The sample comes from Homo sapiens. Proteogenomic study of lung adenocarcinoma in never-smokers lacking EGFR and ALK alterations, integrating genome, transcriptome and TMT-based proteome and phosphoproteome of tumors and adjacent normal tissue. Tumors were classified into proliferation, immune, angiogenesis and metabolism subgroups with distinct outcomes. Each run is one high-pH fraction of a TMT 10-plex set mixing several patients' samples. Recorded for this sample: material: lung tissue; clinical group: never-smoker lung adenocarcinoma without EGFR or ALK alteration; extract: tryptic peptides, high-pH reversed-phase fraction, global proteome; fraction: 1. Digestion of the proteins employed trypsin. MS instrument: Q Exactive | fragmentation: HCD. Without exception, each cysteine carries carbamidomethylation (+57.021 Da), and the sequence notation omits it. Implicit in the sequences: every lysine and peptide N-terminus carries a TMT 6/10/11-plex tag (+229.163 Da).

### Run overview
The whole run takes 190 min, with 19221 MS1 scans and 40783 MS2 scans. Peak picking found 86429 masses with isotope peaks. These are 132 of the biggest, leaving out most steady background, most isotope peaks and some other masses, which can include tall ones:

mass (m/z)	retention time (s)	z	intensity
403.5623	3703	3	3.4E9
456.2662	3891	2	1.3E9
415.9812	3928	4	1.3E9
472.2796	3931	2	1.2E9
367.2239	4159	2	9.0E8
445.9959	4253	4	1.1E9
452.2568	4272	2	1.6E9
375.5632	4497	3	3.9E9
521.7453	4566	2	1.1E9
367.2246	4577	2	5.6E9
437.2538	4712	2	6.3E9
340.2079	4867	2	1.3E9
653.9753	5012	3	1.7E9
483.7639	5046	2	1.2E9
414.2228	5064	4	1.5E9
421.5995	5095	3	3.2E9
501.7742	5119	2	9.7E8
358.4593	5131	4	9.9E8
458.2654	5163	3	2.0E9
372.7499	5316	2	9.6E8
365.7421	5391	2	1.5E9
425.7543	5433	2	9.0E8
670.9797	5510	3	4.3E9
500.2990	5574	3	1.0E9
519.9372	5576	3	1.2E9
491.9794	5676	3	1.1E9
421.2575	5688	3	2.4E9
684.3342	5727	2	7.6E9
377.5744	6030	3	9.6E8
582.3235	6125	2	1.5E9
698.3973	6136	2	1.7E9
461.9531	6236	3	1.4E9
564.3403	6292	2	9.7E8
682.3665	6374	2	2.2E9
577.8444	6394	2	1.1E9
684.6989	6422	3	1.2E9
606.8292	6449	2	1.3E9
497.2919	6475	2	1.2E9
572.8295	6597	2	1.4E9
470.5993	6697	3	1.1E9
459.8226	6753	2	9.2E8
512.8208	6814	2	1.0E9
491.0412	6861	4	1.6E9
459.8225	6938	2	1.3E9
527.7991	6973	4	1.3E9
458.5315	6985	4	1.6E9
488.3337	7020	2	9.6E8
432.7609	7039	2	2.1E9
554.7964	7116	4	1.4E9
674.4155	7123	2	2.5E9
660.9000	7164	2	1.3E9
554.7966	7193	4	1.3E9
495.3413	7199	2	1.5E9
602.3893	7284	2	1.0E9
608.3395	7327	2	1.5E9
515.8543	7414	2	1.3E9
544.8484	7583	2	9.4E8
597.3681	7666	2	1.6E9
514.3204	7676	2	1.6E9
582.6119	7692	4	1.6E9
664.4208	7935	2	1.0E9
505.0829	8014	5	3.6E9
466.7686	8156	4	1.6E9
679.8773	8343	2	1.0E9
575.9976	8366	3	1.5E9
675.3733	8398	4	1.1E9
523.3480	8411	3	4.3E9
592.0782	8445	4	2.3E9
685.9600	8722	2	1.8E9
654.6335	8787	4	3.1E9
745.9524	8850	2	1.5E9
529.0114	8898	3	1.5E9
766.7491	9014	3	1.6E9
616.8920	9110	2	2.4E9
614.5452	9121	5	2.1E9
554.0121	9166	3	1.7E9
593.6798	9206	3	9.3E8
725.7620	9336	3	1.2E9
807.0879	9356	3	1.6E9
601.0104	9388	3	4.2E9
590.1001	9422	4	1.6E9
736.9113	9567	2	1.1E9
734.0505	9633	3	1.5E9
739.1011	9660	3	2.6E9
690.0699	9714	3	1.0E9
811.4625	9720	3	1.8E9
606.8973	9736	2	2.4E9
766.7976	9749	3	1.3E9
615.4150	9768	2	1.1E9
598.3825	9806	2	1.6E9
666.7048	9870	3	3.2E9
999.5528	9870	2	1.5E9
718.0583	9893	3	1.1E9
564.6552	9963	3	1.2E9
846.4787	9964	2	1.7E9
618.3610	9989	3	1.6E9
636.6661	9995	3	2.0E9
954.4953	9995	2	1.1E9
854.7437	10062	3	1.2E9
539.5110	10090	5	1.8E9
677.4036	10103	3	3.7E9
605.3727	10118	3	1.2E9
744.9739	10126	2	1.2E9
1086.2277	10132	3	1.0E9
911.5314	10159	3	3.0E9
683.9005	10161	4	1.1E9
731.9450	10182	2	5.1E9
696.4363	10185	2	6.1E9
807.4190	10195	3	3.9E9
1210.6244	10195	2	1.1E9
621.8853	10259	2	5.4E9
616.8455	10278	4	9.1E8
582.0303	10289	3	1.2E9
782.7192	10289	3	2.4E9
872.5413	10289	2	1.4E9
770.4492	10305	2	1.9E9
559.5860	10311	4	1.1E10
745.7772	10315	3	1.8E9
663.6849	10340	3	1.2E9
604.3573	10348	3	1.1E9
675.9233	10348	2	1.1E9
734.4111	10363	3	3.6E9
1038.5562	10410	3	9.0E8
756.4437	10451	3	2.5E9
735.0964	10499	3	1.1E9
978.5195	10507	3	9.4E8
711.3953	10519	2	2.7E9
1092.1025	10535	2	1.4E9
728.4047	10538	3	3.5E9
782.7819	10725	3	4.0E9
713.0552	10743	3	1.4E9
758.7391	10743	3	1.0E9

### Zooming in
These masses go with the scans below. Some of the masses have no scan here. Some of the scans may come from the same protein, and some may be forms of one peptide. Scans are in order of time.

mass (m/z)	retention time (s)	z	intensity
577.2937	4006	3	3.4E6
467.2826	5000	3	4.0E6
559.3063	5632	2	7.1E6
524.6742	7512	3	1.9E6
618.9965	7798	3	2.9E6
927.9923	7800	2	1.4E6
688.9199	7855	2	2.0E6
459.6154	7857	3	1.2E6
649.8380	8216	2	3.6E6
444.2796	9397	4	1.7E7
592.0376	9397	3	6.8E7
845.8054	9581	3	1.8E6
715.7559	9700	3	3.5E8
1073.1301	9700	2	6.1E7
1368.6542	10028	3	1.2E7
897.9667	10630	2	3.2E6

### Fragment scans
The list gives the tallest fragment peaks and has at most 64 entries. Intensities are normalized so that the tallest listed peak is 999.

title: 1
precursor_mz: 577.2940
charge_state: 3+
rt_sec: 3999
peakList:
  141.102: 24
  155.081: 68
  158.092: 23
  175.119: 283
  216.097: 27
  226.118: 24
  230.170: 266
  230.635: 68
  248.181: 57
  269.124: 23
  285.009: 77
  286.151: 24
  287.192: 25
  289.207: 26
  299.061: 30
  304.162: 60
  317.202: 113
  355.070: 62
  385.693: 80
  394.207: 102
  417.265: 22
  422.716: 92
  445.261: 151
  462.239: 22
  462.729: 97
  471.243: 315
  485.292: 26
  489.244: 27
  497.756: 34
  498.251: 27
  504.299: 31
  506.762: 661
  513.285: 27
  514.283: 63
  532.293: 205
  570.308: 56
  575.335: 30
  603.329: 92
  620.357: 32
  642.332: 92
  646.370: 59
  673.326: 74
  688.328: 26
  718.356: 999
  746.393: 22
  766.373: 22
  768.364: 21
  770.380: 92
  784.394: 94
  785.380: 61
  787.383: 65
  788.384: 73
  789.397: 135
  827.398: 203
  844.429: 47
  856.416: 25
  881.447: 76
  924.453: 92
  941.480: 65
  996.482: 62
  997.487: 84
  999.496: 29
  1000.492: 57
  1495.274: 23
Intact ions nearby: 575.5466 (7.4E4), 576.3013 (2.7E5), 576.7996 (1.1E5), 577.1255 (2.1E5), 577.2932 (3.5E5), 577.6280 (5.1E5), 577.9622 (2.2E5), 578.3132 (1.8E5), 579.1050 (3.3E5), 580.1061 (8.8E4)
Peaks accounted for: 155.08 (internal PG), 158.09 (y1-NH3), 175.12 (y1), 216.10 (internal QS), 226.12 (internal APG), 230.17 (tag ion), 230.64 (y3^2+), 286.15 (y2-H2O), 289.21 (a1), 304.16 (y2), 317.20 (b1), 385.69 (y6-NH3^2+), 394.21 (y6^2+), 417.27 (a2), 422.72 (y7^2+), 445.26 (b2), 462.24 (y8-H2O^2+), 462.73 (y8-NH3^2+), 471.24 (y8^2+), 497.76 (y9-H2O^2+), 498.25 (y9-NH3^2+), 504.30 (a3), 506.76 (y9^2+), 514.28 (b3-H2O), 532.29 (b3), 575.34 (a4), 603.33 (b4), 673.33 (y5-NH3), 718.36 (b5), 770.38 (y6-NH3), 789.40 (b6), 827.40 (y7-NH3), 844.43 (y7), 924.45 (y8-NH3), 941.48 (y8)
Call: SQSADAPGPTERER [0.99]

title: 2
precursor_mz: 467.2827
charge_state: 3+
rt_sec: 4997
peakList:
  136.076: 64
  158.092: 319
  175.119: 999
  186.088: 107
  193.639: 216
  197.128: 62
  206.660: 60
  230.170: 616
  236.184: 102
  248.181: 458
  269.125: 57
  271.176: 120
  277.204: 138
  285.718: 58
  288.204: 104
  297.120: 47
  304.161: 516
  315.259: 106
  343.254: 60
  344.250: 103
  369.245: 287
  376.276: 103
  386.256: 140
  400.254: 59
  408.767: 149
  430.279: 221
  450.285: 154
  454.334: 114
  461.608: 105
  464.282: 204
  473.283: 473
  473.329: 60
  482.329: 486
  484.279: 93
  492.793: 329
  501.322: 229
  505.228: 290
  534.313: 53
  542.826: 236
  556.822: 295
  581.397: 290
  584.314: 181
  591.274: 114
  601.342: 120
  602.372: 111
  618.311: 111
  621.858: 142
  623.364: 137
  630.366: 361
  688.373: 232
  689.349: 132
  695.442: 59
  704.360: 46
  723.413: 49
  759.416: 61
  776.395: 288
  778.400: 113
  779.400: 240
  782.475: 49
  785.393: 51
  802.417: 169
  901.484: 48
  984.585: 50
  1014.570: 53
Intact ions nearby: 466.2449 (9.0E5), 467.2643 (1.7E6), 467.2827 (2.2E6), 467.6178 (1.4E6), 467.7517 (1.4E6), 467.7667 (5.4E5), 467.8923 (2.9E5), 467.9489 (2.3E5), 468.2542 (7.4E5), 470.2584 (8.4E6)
Peaks accounted for: 158.09 (y1-NH3), 175.12 (y1), 186.09 (internal QG), 193.64 (b1^2+), 230.17 (tag ion), 271.18 (y2-NH3), 288.20 (y2), 400.25 (b5^2+), 461.61 (precursor-NH3^3+), 464.28 (b6^2+), 473.28 (y4), 482.33 (b2-NH3), 484.28 (b7-NH3^2+), 492.79 (b7^2+), 556.82 (b8^2+), 581.40 (b3-NH3), 584.31 (y5-NH3), 601.34 (y5), 688.37 (y6), 695.44 (b4-NH3), 782.48 (b5-NH3), 785.39 (y7-NH3), 802.42 (y7), 901.48 (y8), 984.59 (b7), 1014.57 (y9)
Call: RLVNSQGQLR [0.99]

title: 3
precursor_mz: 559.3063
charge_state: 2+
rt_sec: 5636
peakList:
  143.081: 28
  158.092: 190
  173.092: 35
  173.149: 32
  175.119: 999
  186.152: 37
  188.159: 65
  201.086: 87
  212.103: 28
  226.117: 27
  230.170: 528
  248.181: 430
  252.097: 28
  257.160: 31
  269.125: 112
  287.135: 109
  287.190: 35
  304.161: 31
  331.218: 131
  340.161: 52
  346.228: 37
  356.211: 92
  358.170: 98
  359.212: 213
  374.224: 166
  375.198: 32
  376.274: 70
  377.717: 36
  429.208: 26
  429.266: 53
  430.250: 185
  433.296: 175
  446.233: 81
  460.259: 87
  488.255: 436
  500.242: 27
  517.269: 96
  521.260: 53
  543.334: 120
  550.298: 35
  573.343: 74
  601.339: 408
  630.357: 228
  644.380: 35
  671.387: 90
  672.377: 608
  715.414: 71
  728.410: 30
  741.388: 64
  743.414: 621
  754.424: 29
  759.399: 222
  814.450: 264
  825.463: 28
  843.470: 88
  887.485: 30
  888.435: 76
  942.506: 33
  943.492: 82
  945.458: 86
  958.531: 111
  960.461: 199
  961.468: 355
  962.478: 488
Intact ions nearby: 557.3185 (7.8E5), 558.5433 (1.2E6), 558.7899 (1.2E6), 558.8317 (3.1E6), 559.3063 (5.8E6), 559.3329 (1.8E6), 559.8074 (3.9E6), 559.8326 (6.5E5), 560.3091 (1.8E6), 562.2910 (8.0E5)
Peaks accounted for: 143.08 (internal AA), 158.09 (y1-NH3), 173.09 (internal EA-CO), 175.12 (y1), 201.09 (internal EA), 230.17 (tag ion), 287.14 (y2-NH3), 304.16 (y2), 331.22 (a1), 358.17 (y3-NH3), 359.21 (b1), 375.20 (y3), 429.21 (y4-NH3), 430.25 (b2), 446.23 (y4), 543.33 (b3), 550.30 (precursor-H2O^2+), 644.38 (a4), 672.38 (b4), 715.41 (a5), 741.39 (y7-H2O), 743.41 (b5), 759.40 (y7), 814.45 (b6), 943.49 (b7)
Call: EALEAAER [0.99]

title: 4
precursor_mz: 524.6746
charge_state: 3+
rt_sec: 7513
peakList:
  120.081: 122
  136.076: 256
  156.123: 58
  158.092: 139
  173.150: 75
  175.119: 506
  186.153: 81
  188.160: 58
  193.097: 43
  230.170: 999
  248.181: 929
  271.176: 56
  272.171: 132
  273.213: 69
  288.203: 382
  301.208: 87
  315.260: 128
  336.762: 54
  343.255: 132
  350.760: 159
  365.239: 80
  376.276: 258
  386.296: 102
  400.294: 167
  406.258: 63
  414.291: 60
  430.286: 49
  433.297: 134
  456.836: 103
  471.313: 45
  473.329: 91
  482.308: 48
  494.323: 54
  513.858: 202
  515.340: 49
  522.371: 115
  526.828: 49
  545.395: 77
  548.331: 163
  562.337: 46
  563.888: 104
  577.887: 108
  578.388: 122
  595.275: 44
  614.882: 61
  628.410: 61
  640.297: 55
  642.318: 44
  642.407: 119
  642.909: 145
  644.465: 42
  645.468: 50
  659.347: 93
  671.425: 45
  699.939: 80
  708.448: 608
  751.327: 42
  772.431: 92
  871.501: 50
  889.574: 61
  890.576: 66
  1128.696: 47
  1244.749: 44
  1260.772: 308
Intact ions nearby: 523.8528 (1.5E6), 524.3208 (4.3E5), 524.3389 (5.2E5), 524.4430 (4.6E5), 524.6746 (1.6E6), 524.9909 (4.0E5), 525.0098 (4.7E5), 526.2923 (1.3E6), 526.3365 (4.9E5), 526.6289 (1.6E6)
Peaks accounted for: 158.09 (y1-NH3), 175.12 (y1), 230.17 (tag ion), 271.18 (y2-NH3), 288.20 (y2), 315.26 (a1), 343.26 (b1), 350.76 (b2^2+), 400.29 (b3^2+), 456.84 (b4^2+), 513.86 (b5^2+), 577.89 (b6^2+), 578.39 (b6^2+ isotope), 614.88 (y8^2+), 642.32 (y5-NH3), 642.41 (b7^2+), 642.91 (b7^2+ isotope), 659.35 (y5), 772.43 (y6), 871.50 (y7)
Call: IKVLNQELR picked at isotope +1 [0.99]

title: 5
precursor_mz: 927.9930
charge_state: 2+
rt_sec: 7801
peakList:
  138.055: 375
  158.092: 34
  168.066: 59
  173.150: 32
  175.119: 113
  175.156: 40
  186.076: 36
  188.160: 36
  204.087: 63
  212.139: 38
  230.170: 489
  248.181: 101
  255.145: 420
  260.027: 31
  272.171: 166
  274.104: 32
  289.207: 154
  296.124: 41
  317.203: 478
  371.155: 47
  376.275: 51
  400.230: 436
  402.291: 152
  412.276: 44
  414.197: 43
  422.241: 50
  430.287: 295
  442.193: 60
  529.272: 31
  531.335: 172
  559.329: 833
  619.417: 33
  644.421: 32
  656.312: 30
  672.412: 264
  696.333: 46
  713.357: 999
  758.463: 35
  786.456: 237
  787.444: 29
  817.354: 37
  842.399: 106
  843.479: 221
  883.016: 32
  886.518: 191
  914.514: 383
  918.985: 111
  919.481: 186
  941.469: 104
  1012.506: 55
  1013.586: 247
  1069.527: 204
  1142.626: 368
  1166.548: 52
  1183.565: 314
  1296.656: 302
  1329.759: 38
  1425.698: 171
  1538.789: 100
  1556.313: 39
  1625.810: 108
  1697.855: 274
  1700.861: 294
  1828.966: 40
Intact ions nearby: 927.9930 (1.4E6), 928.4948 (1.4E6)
Peaks accounted for: 158.09 (y1-NH3), 175.12 (y1), 230.17 (tag ion), 255.15 (y2-NH3), 272.17 (y2), 274.10 (internal SEG), 289.21 (a1), 317.20 (b1), 371.16 (internal PSEG), 400.23 (y4), 402.29 (a2), 412.28 (b2-H2O), 414.20 (internal ELNG), 430.29 (b2), 442.19 (internal PSEGA), 529.27 (y5), 531.34 (a3), 559.33 (b3), 644.42 (a4), 672.41 (b4), 696.33 (y7-NH3), 713.36 (y7), 758.46 (a5), 786.46 (b5), 842.40 (y8), 843.48 (b6), 886.52 (a7), 914.51 (b7), 918.99 (precursor-H2O^2+), 919.48 (precursor-NH3^2+), 941.47 (y9), 1012.51 (y10), 1013.59 (b8), 1069.53 (y11), 1142.63 (b9), 1166.55 (y12-NH3), 1183.57 (y12), 1296.66 (y13), 1425.70 (y14), 1538.79 (y15)
Call: SLELNGAVEPSEGAPR [0.99]

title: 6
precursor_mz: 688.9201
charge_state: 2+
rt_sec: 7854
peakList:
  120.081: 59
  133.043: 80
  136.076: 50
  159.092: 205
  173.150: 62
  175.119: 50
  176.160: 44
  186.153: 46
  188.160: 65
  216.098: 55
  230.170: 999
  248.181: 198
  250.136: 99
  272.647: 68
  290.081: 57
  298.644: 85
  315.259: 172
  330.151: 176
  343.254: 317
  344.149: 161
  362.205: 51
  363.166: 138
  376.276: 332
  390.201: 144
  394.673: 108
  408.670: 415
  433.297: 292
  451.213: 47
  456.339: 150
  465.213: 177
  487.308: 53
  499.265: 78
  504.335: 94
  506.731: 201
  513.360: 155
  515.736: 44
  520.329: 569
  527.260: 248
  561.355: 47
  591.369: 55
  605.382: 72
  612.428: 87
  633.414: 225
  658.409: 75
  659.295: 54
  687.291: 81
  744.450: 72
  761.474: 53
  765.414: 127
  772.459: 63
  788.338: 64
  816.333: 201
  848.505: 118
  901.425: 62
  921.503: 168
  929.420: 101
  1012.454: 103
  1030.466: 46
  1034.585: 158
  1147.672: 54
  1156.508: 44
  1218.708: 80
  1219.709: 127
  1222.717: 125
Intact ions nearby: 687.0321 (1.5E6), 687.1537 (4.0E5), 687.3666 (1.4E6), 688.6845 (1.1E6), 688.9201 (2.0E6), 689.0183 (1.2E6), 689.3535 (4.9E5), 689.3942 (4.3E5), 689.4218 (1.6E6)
Peaks accounted for: 133.04 (imm(C(cam))), 230.17 (tag ion), 315.26 (a1), 343.25 (b1), 376.28 (y1), 456.34 (b2), 487.31 (y2-NH3), 504.34 (y2), 513.36 (b3), 605.38 (y3), 612.43 (b4), 765.41 (y4), 772.46 (b5), 921.50 (y6), 1034.59 (y7)
Call: LIGVCTQK [0.99]
Looks chimeric with: CHCELTWSQLSGK, 3+, precursor 688.68. Ions: 433.30 (y2), 520.33 (y3), 527.26 (b2), 633.41 (y4), 687.29 (b3), 761.47 (y5), 816.33 (b4), 848.51 (y6), 929.42 (b5), 1030.47 (b6)

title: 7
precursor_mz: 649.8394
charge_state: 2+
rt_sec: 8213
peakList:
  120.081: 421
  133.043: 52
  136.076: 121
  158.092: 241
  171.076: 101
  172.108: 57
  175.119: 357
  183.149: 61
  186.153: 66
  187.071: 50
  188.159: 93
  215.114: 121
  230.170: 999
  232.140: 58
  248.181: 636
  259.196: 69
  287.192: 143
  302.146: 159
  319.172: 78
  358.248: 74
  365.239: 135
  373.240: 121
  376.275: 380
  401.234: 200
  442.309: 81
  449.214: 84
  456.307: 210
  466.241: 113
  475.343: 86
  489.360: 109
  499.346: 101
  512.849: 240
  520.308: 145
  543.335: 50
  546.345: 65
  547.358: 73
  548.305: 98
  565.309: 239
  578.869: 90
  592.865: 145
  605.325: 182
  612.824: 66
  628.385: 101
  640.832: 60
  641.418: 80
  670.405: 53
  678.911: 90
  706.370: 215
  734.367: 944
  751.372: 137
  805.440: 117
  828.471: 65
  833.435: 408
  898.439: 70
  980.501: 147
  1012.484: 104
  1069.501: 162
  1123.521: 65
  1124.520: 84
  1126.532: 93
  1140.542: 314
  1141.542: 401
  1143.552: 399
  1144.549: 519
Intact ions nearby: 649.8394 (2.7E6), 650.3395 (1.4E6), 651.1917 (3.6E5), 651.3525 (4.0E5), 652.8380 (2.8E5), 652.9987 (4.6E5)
Peaks accounted for: 120.08 (imm(F)), 158.09 (y1-NH3), 175.12 (y1), 187.07 (internal GE), 215.11 (y2-NH3), 230.17 (tag ion), 232.14 (y2), 259.20 (a1), 287.19 (b1), 302.15 (y3-NH3), 319.17 (y3), 373.24 (a2), 401.23 (b2), 449.21 (y4-NH3), 466.24 (y4), 520.31 (a3), 548.31 (b3), 565.31 (y5), 605.33 (b4), 640.83 (precursor-H2O^2+), 706.37 (a5), 734.37 (b5), 751.37 (y7), 805.44 (a6), 833.44 (b6), 898.44 (y8), 980.50 (b7), 1012.48 (y9)
Call: GNFGEVFSGR [0.99]

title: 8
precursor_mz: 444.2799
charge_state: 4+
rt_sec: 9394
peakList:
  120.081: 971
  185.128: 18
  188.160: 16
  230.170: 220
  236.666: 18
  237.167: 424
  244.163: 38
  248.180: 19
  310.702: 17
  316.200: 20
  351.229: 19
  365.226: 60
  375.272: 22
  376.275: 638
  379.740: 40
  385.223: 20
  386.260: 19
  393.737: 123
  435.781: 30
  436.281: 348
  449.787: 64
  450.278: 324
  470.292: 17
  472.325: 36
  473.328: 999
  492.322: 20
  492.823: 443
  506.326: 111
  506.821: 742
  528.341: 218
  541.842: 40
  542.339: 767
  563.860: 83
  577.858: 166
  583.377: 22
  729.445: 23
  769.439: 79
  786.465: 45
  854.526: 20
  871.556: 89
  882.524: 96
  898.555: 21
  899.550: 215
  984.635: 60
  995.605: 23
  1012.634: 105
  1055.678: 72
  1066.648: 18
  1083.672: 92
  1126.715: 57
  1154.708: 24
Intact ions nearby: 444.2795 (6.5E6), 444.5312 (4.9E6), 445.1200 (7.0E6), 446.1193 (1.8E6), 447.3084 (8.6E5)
Peaks accounted for: 120.08 (imm(F)), 185.13 (internal LA), 230.17 (tag ion), 237.17 (y2^2+), 244.16 (b2^2+), 310.70 (y3^2+), 365.23 (b4^2+), 376.28 (y1), 385.22 (b5-NH3^2+), 393.74 (b5^2+), 450.28 (b6^2+), 470.29 (b2-NH3), 473.33 (y2), 506.82 (b7^2+), 542.34 (b8^2+), 577.86 (b9^2+), 583.38 (b3-NH3), 729.45 (b4), 769.44 (b5-NH3), 786.47 (b5), 871.56 (a6), 882.52 (b6-NH3), 899.55 (b6), 984.64 (a7), 995.61 (b7-NH3), 1012.63 (b7), 1055.68 (a8), 1066.65 (b8-NH3), 1083.67 (b8), 1126.72 (a9), 1154.71 (b9)
Call: TRIEGLLAAFPK [0.99]

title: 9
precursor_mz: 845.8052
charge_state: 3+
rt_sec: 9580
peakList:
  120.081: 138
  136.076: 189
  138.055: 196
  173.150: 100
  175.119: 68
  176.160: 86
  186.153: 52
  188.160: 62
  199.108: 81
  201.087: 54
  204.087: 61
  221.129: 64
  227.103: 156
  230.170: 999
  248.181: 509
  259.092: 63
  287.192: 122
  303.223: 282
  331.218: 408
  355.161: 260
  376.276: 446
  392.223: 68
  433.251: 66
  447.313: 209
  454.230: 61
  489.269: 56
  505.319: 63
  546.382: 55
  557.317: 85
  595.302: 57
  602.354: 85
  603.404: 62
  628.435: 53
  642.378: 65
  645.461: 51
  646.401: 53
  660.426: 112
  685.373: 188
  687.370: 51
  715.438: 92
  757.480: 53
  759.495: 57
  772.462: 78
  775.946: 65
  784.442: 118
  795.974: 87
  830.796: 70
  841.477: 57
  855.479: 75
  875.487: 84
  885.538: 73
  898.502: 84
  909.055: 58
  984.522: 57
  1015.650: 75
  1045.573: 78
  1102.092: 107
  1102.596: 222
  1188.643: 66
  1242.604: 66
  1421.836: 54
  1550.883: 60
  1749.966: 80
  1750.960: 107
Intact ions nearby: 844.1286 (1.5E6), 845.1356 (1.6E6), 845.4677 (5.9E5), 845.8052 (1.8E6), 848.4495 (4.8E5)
Peaks accounted for: 136.08 (imm(Y)), 230.17 (tag ion), 303.22 (a1), 331.22 (b1), 355.16 (internal PEQ), 376.28 (y1), 454.23 (internal PEQV), 557.32 (b3), 628.44 (y3-NH3), 645.46 (y3), 646.40 (y8^2+), 685.37 (b4), 757.48 (y4-NH3), 784.44 (b5), 855.48 (b6), 875.49 (y12^2+), 885.54 (y5-NH3), 984.52 (b7), 1015.65 (y6), 1102.09 (y16^2+), 1102.60 (y16^2+ isotope), 1242.60 (b9), 1749.97 (y12), 1750.96 (y12 isotope)
Call: TPEQVAEEEYLLQELRK picked at isotope +2 [0.99]

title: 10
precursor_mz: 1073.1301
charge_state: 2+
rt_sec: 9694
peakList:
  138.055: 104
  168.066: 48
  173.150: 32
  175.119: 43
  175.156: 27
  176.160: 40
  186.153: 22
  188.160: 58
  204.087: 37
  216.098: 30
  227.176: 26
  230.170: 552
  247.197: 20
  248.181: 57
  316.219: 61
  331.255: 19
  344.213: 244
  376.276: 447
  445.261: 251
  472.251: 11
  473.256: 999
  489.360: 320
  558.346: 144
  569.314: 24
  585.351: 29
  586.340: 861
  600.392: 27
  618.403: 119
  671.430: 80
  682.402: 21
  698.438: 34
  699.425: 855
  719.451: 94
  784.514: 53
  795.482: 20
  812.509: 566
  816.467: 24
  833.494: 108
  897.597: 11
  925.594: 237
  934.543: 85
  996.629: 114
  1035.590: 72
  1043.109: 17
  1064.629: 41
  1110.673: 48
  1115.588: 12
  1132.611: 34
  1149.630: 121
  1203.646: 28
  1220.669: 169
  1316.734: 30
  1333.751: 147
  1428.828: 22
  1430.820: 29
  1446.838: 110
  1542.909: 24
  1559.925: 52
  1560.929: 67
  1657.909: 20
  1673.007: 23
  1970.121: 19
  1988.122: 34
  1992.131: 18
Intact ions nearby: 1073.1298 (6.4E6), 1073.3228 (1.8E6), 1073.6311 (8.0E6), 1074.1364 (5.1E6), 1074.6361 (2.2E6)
Peaks accounted for: 216.10 (internal NT), 227.18 (internal II), 230.17 (tag ion), 316.22 (a1), 344.21 (b1), 376.28 (y1), 445.26 (a2), 473.26 (b2), 489.36 (y2), 558.35 (a3), 569.31 (b3-NH3), 586.34 (b3), 600.39 (y3-H2O), 618.40 (y3), 671.43 (a4), 682.40 (b4-NH3), 699.43 (b4), 719.45 (y4), 784.51 (a5), 795.48 (b5-NH3), 812.51 (b5), 816.47 (y5-NH3), 833.49 (y5), 897.60 (a6), 925.59 (b6), 934.54 (y6), 996.63 (b7), 1035.59 (y7), 1110.67 (b8), 1132.61 (y8-NH3), 1149.63 (y8), 1203.65 (y9-NH3), 1220.67 (y9), 1316.73 (y10-NH3), 1333.75 (y10), 1428.83 (y11-H2O), 1446.84 (y11), 1542.91 (y12-NH3), 1559.93 (y12), 1560.93 (y12 isotope), 1673.01 (y13)
Call: NEIIILANTTNTELK [0.99]

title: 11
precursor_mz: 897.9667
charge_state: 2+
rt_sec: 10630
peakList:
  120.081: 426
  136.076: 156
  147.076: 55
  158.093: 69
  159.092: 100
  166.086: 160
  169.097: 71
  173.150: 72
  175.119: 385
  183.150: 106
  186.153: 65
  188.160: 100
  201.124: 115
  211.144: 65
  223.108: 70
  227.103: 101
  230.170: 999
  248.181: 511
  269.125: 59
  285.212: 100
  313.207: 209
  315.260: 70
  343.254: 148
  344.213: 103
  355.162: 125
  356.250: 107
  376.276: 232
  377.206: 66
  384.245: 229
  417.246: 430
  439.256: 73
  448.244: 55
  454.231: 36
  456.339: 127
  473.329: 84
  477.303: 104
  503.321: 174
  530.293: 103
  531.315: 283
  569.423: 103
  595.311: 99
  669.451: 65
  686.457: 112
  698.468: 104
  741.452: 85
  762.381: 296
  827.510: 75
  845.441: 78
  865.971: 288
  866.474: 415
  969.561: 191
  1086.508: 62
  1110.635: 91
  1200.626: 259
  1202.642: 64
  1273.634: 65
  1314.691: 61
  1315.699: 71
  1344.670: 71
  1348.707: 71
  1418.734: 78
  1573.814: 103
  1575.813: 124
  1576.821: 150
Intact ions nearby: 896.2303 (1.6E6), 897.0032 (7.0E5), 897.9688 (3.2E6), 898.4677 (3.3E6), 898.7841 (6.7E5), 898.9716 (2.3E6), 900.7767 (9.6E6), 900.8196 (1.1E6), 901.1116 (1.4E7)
Peaks accounted for: 120.08 (imm(F)), 158.09 (y1-NH3), 175.12 (y1), 230.17 (tag ion), 377.21 (b1), 384.25 (b2-CH4SO), 417.25 (y3), 439.26 (internal PLLD), 448.24 (b2), 531.32 (b3-CH4SO), 595.31 (b3), 741.45 (b5-CH4SO), 762.38 (y6), 865.97 (precursor-CH4SO^2+), 866.47 (precursor-CH4SO^2+ isotope), 969.56 (b7-CH4SO), 1200.63 (y10), 1314.69 (b10-CH4SO), 1315.70 (b10-CH4SO isotope), 1418.73 (y12)
Call: M[Oxidation]AFPLLDMVDLER [0.98]

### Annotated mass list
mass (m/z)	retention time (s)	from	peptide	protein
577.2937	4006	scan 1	SQSADAPGPTERER	HOMER3
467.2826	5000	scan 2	RLVNSQGQLR	HDHD5
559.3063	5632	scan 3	EALEAAER	HOMER3
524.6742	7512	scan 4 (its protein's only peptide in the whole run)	IKVLNQELR picked at isotope +1	APOD (rests on one peptide)
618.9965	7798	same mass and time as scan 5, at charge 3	SLELNGAVEPSEGAPR	STRN4
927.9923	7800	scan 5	SLELNGAVEPSEGAPR	STRN4
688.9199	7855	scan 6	LIGVCTQK	FES
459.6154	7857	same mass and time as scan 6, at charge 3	LIGVCTQK	FES
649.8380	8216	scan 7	GNFGEVFSGR	FES
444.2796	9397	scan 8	TRIEGLLAAFPK	ARCN1
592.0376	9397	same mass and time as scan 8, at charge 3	TRIEGLLAAFPK	ARCN1
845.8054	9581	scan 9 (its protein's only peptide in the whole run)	TPEQVAEEEYLLQELRK picked at isotope +2	DMAP1 (rests on one peptide)
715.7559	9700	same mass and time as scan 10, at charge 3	NEIIILANTTNTELK	TWF1
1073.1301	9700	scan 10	NEIIILANTTNTELK	TWF1
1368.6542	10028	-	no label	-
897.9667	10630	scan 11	M[Oxidation]AFPLLDMVDLER	HDHD5

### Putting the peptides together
- Scans 1 and 3: 2 peptides of Homer protein homolog 3 (HOMER3, Q9NSC5). These scans cover residues 157-170 and 283-290 of its 361 residues.
- Scans 2 and 11: 2 peptides of Haloacid dehalogenase-like hydrolase domain-containing 5 (HDHD5, Q9BXW7). These scans cover residues 73-82 and 162-174 of its 423 residues.
- Scans 6 and 7: 2 peptides of Tyrosine-protein kinase Fes/Fps (FES, P07332). These scans cover residues 570-579 and 622-629 of its 822 residues.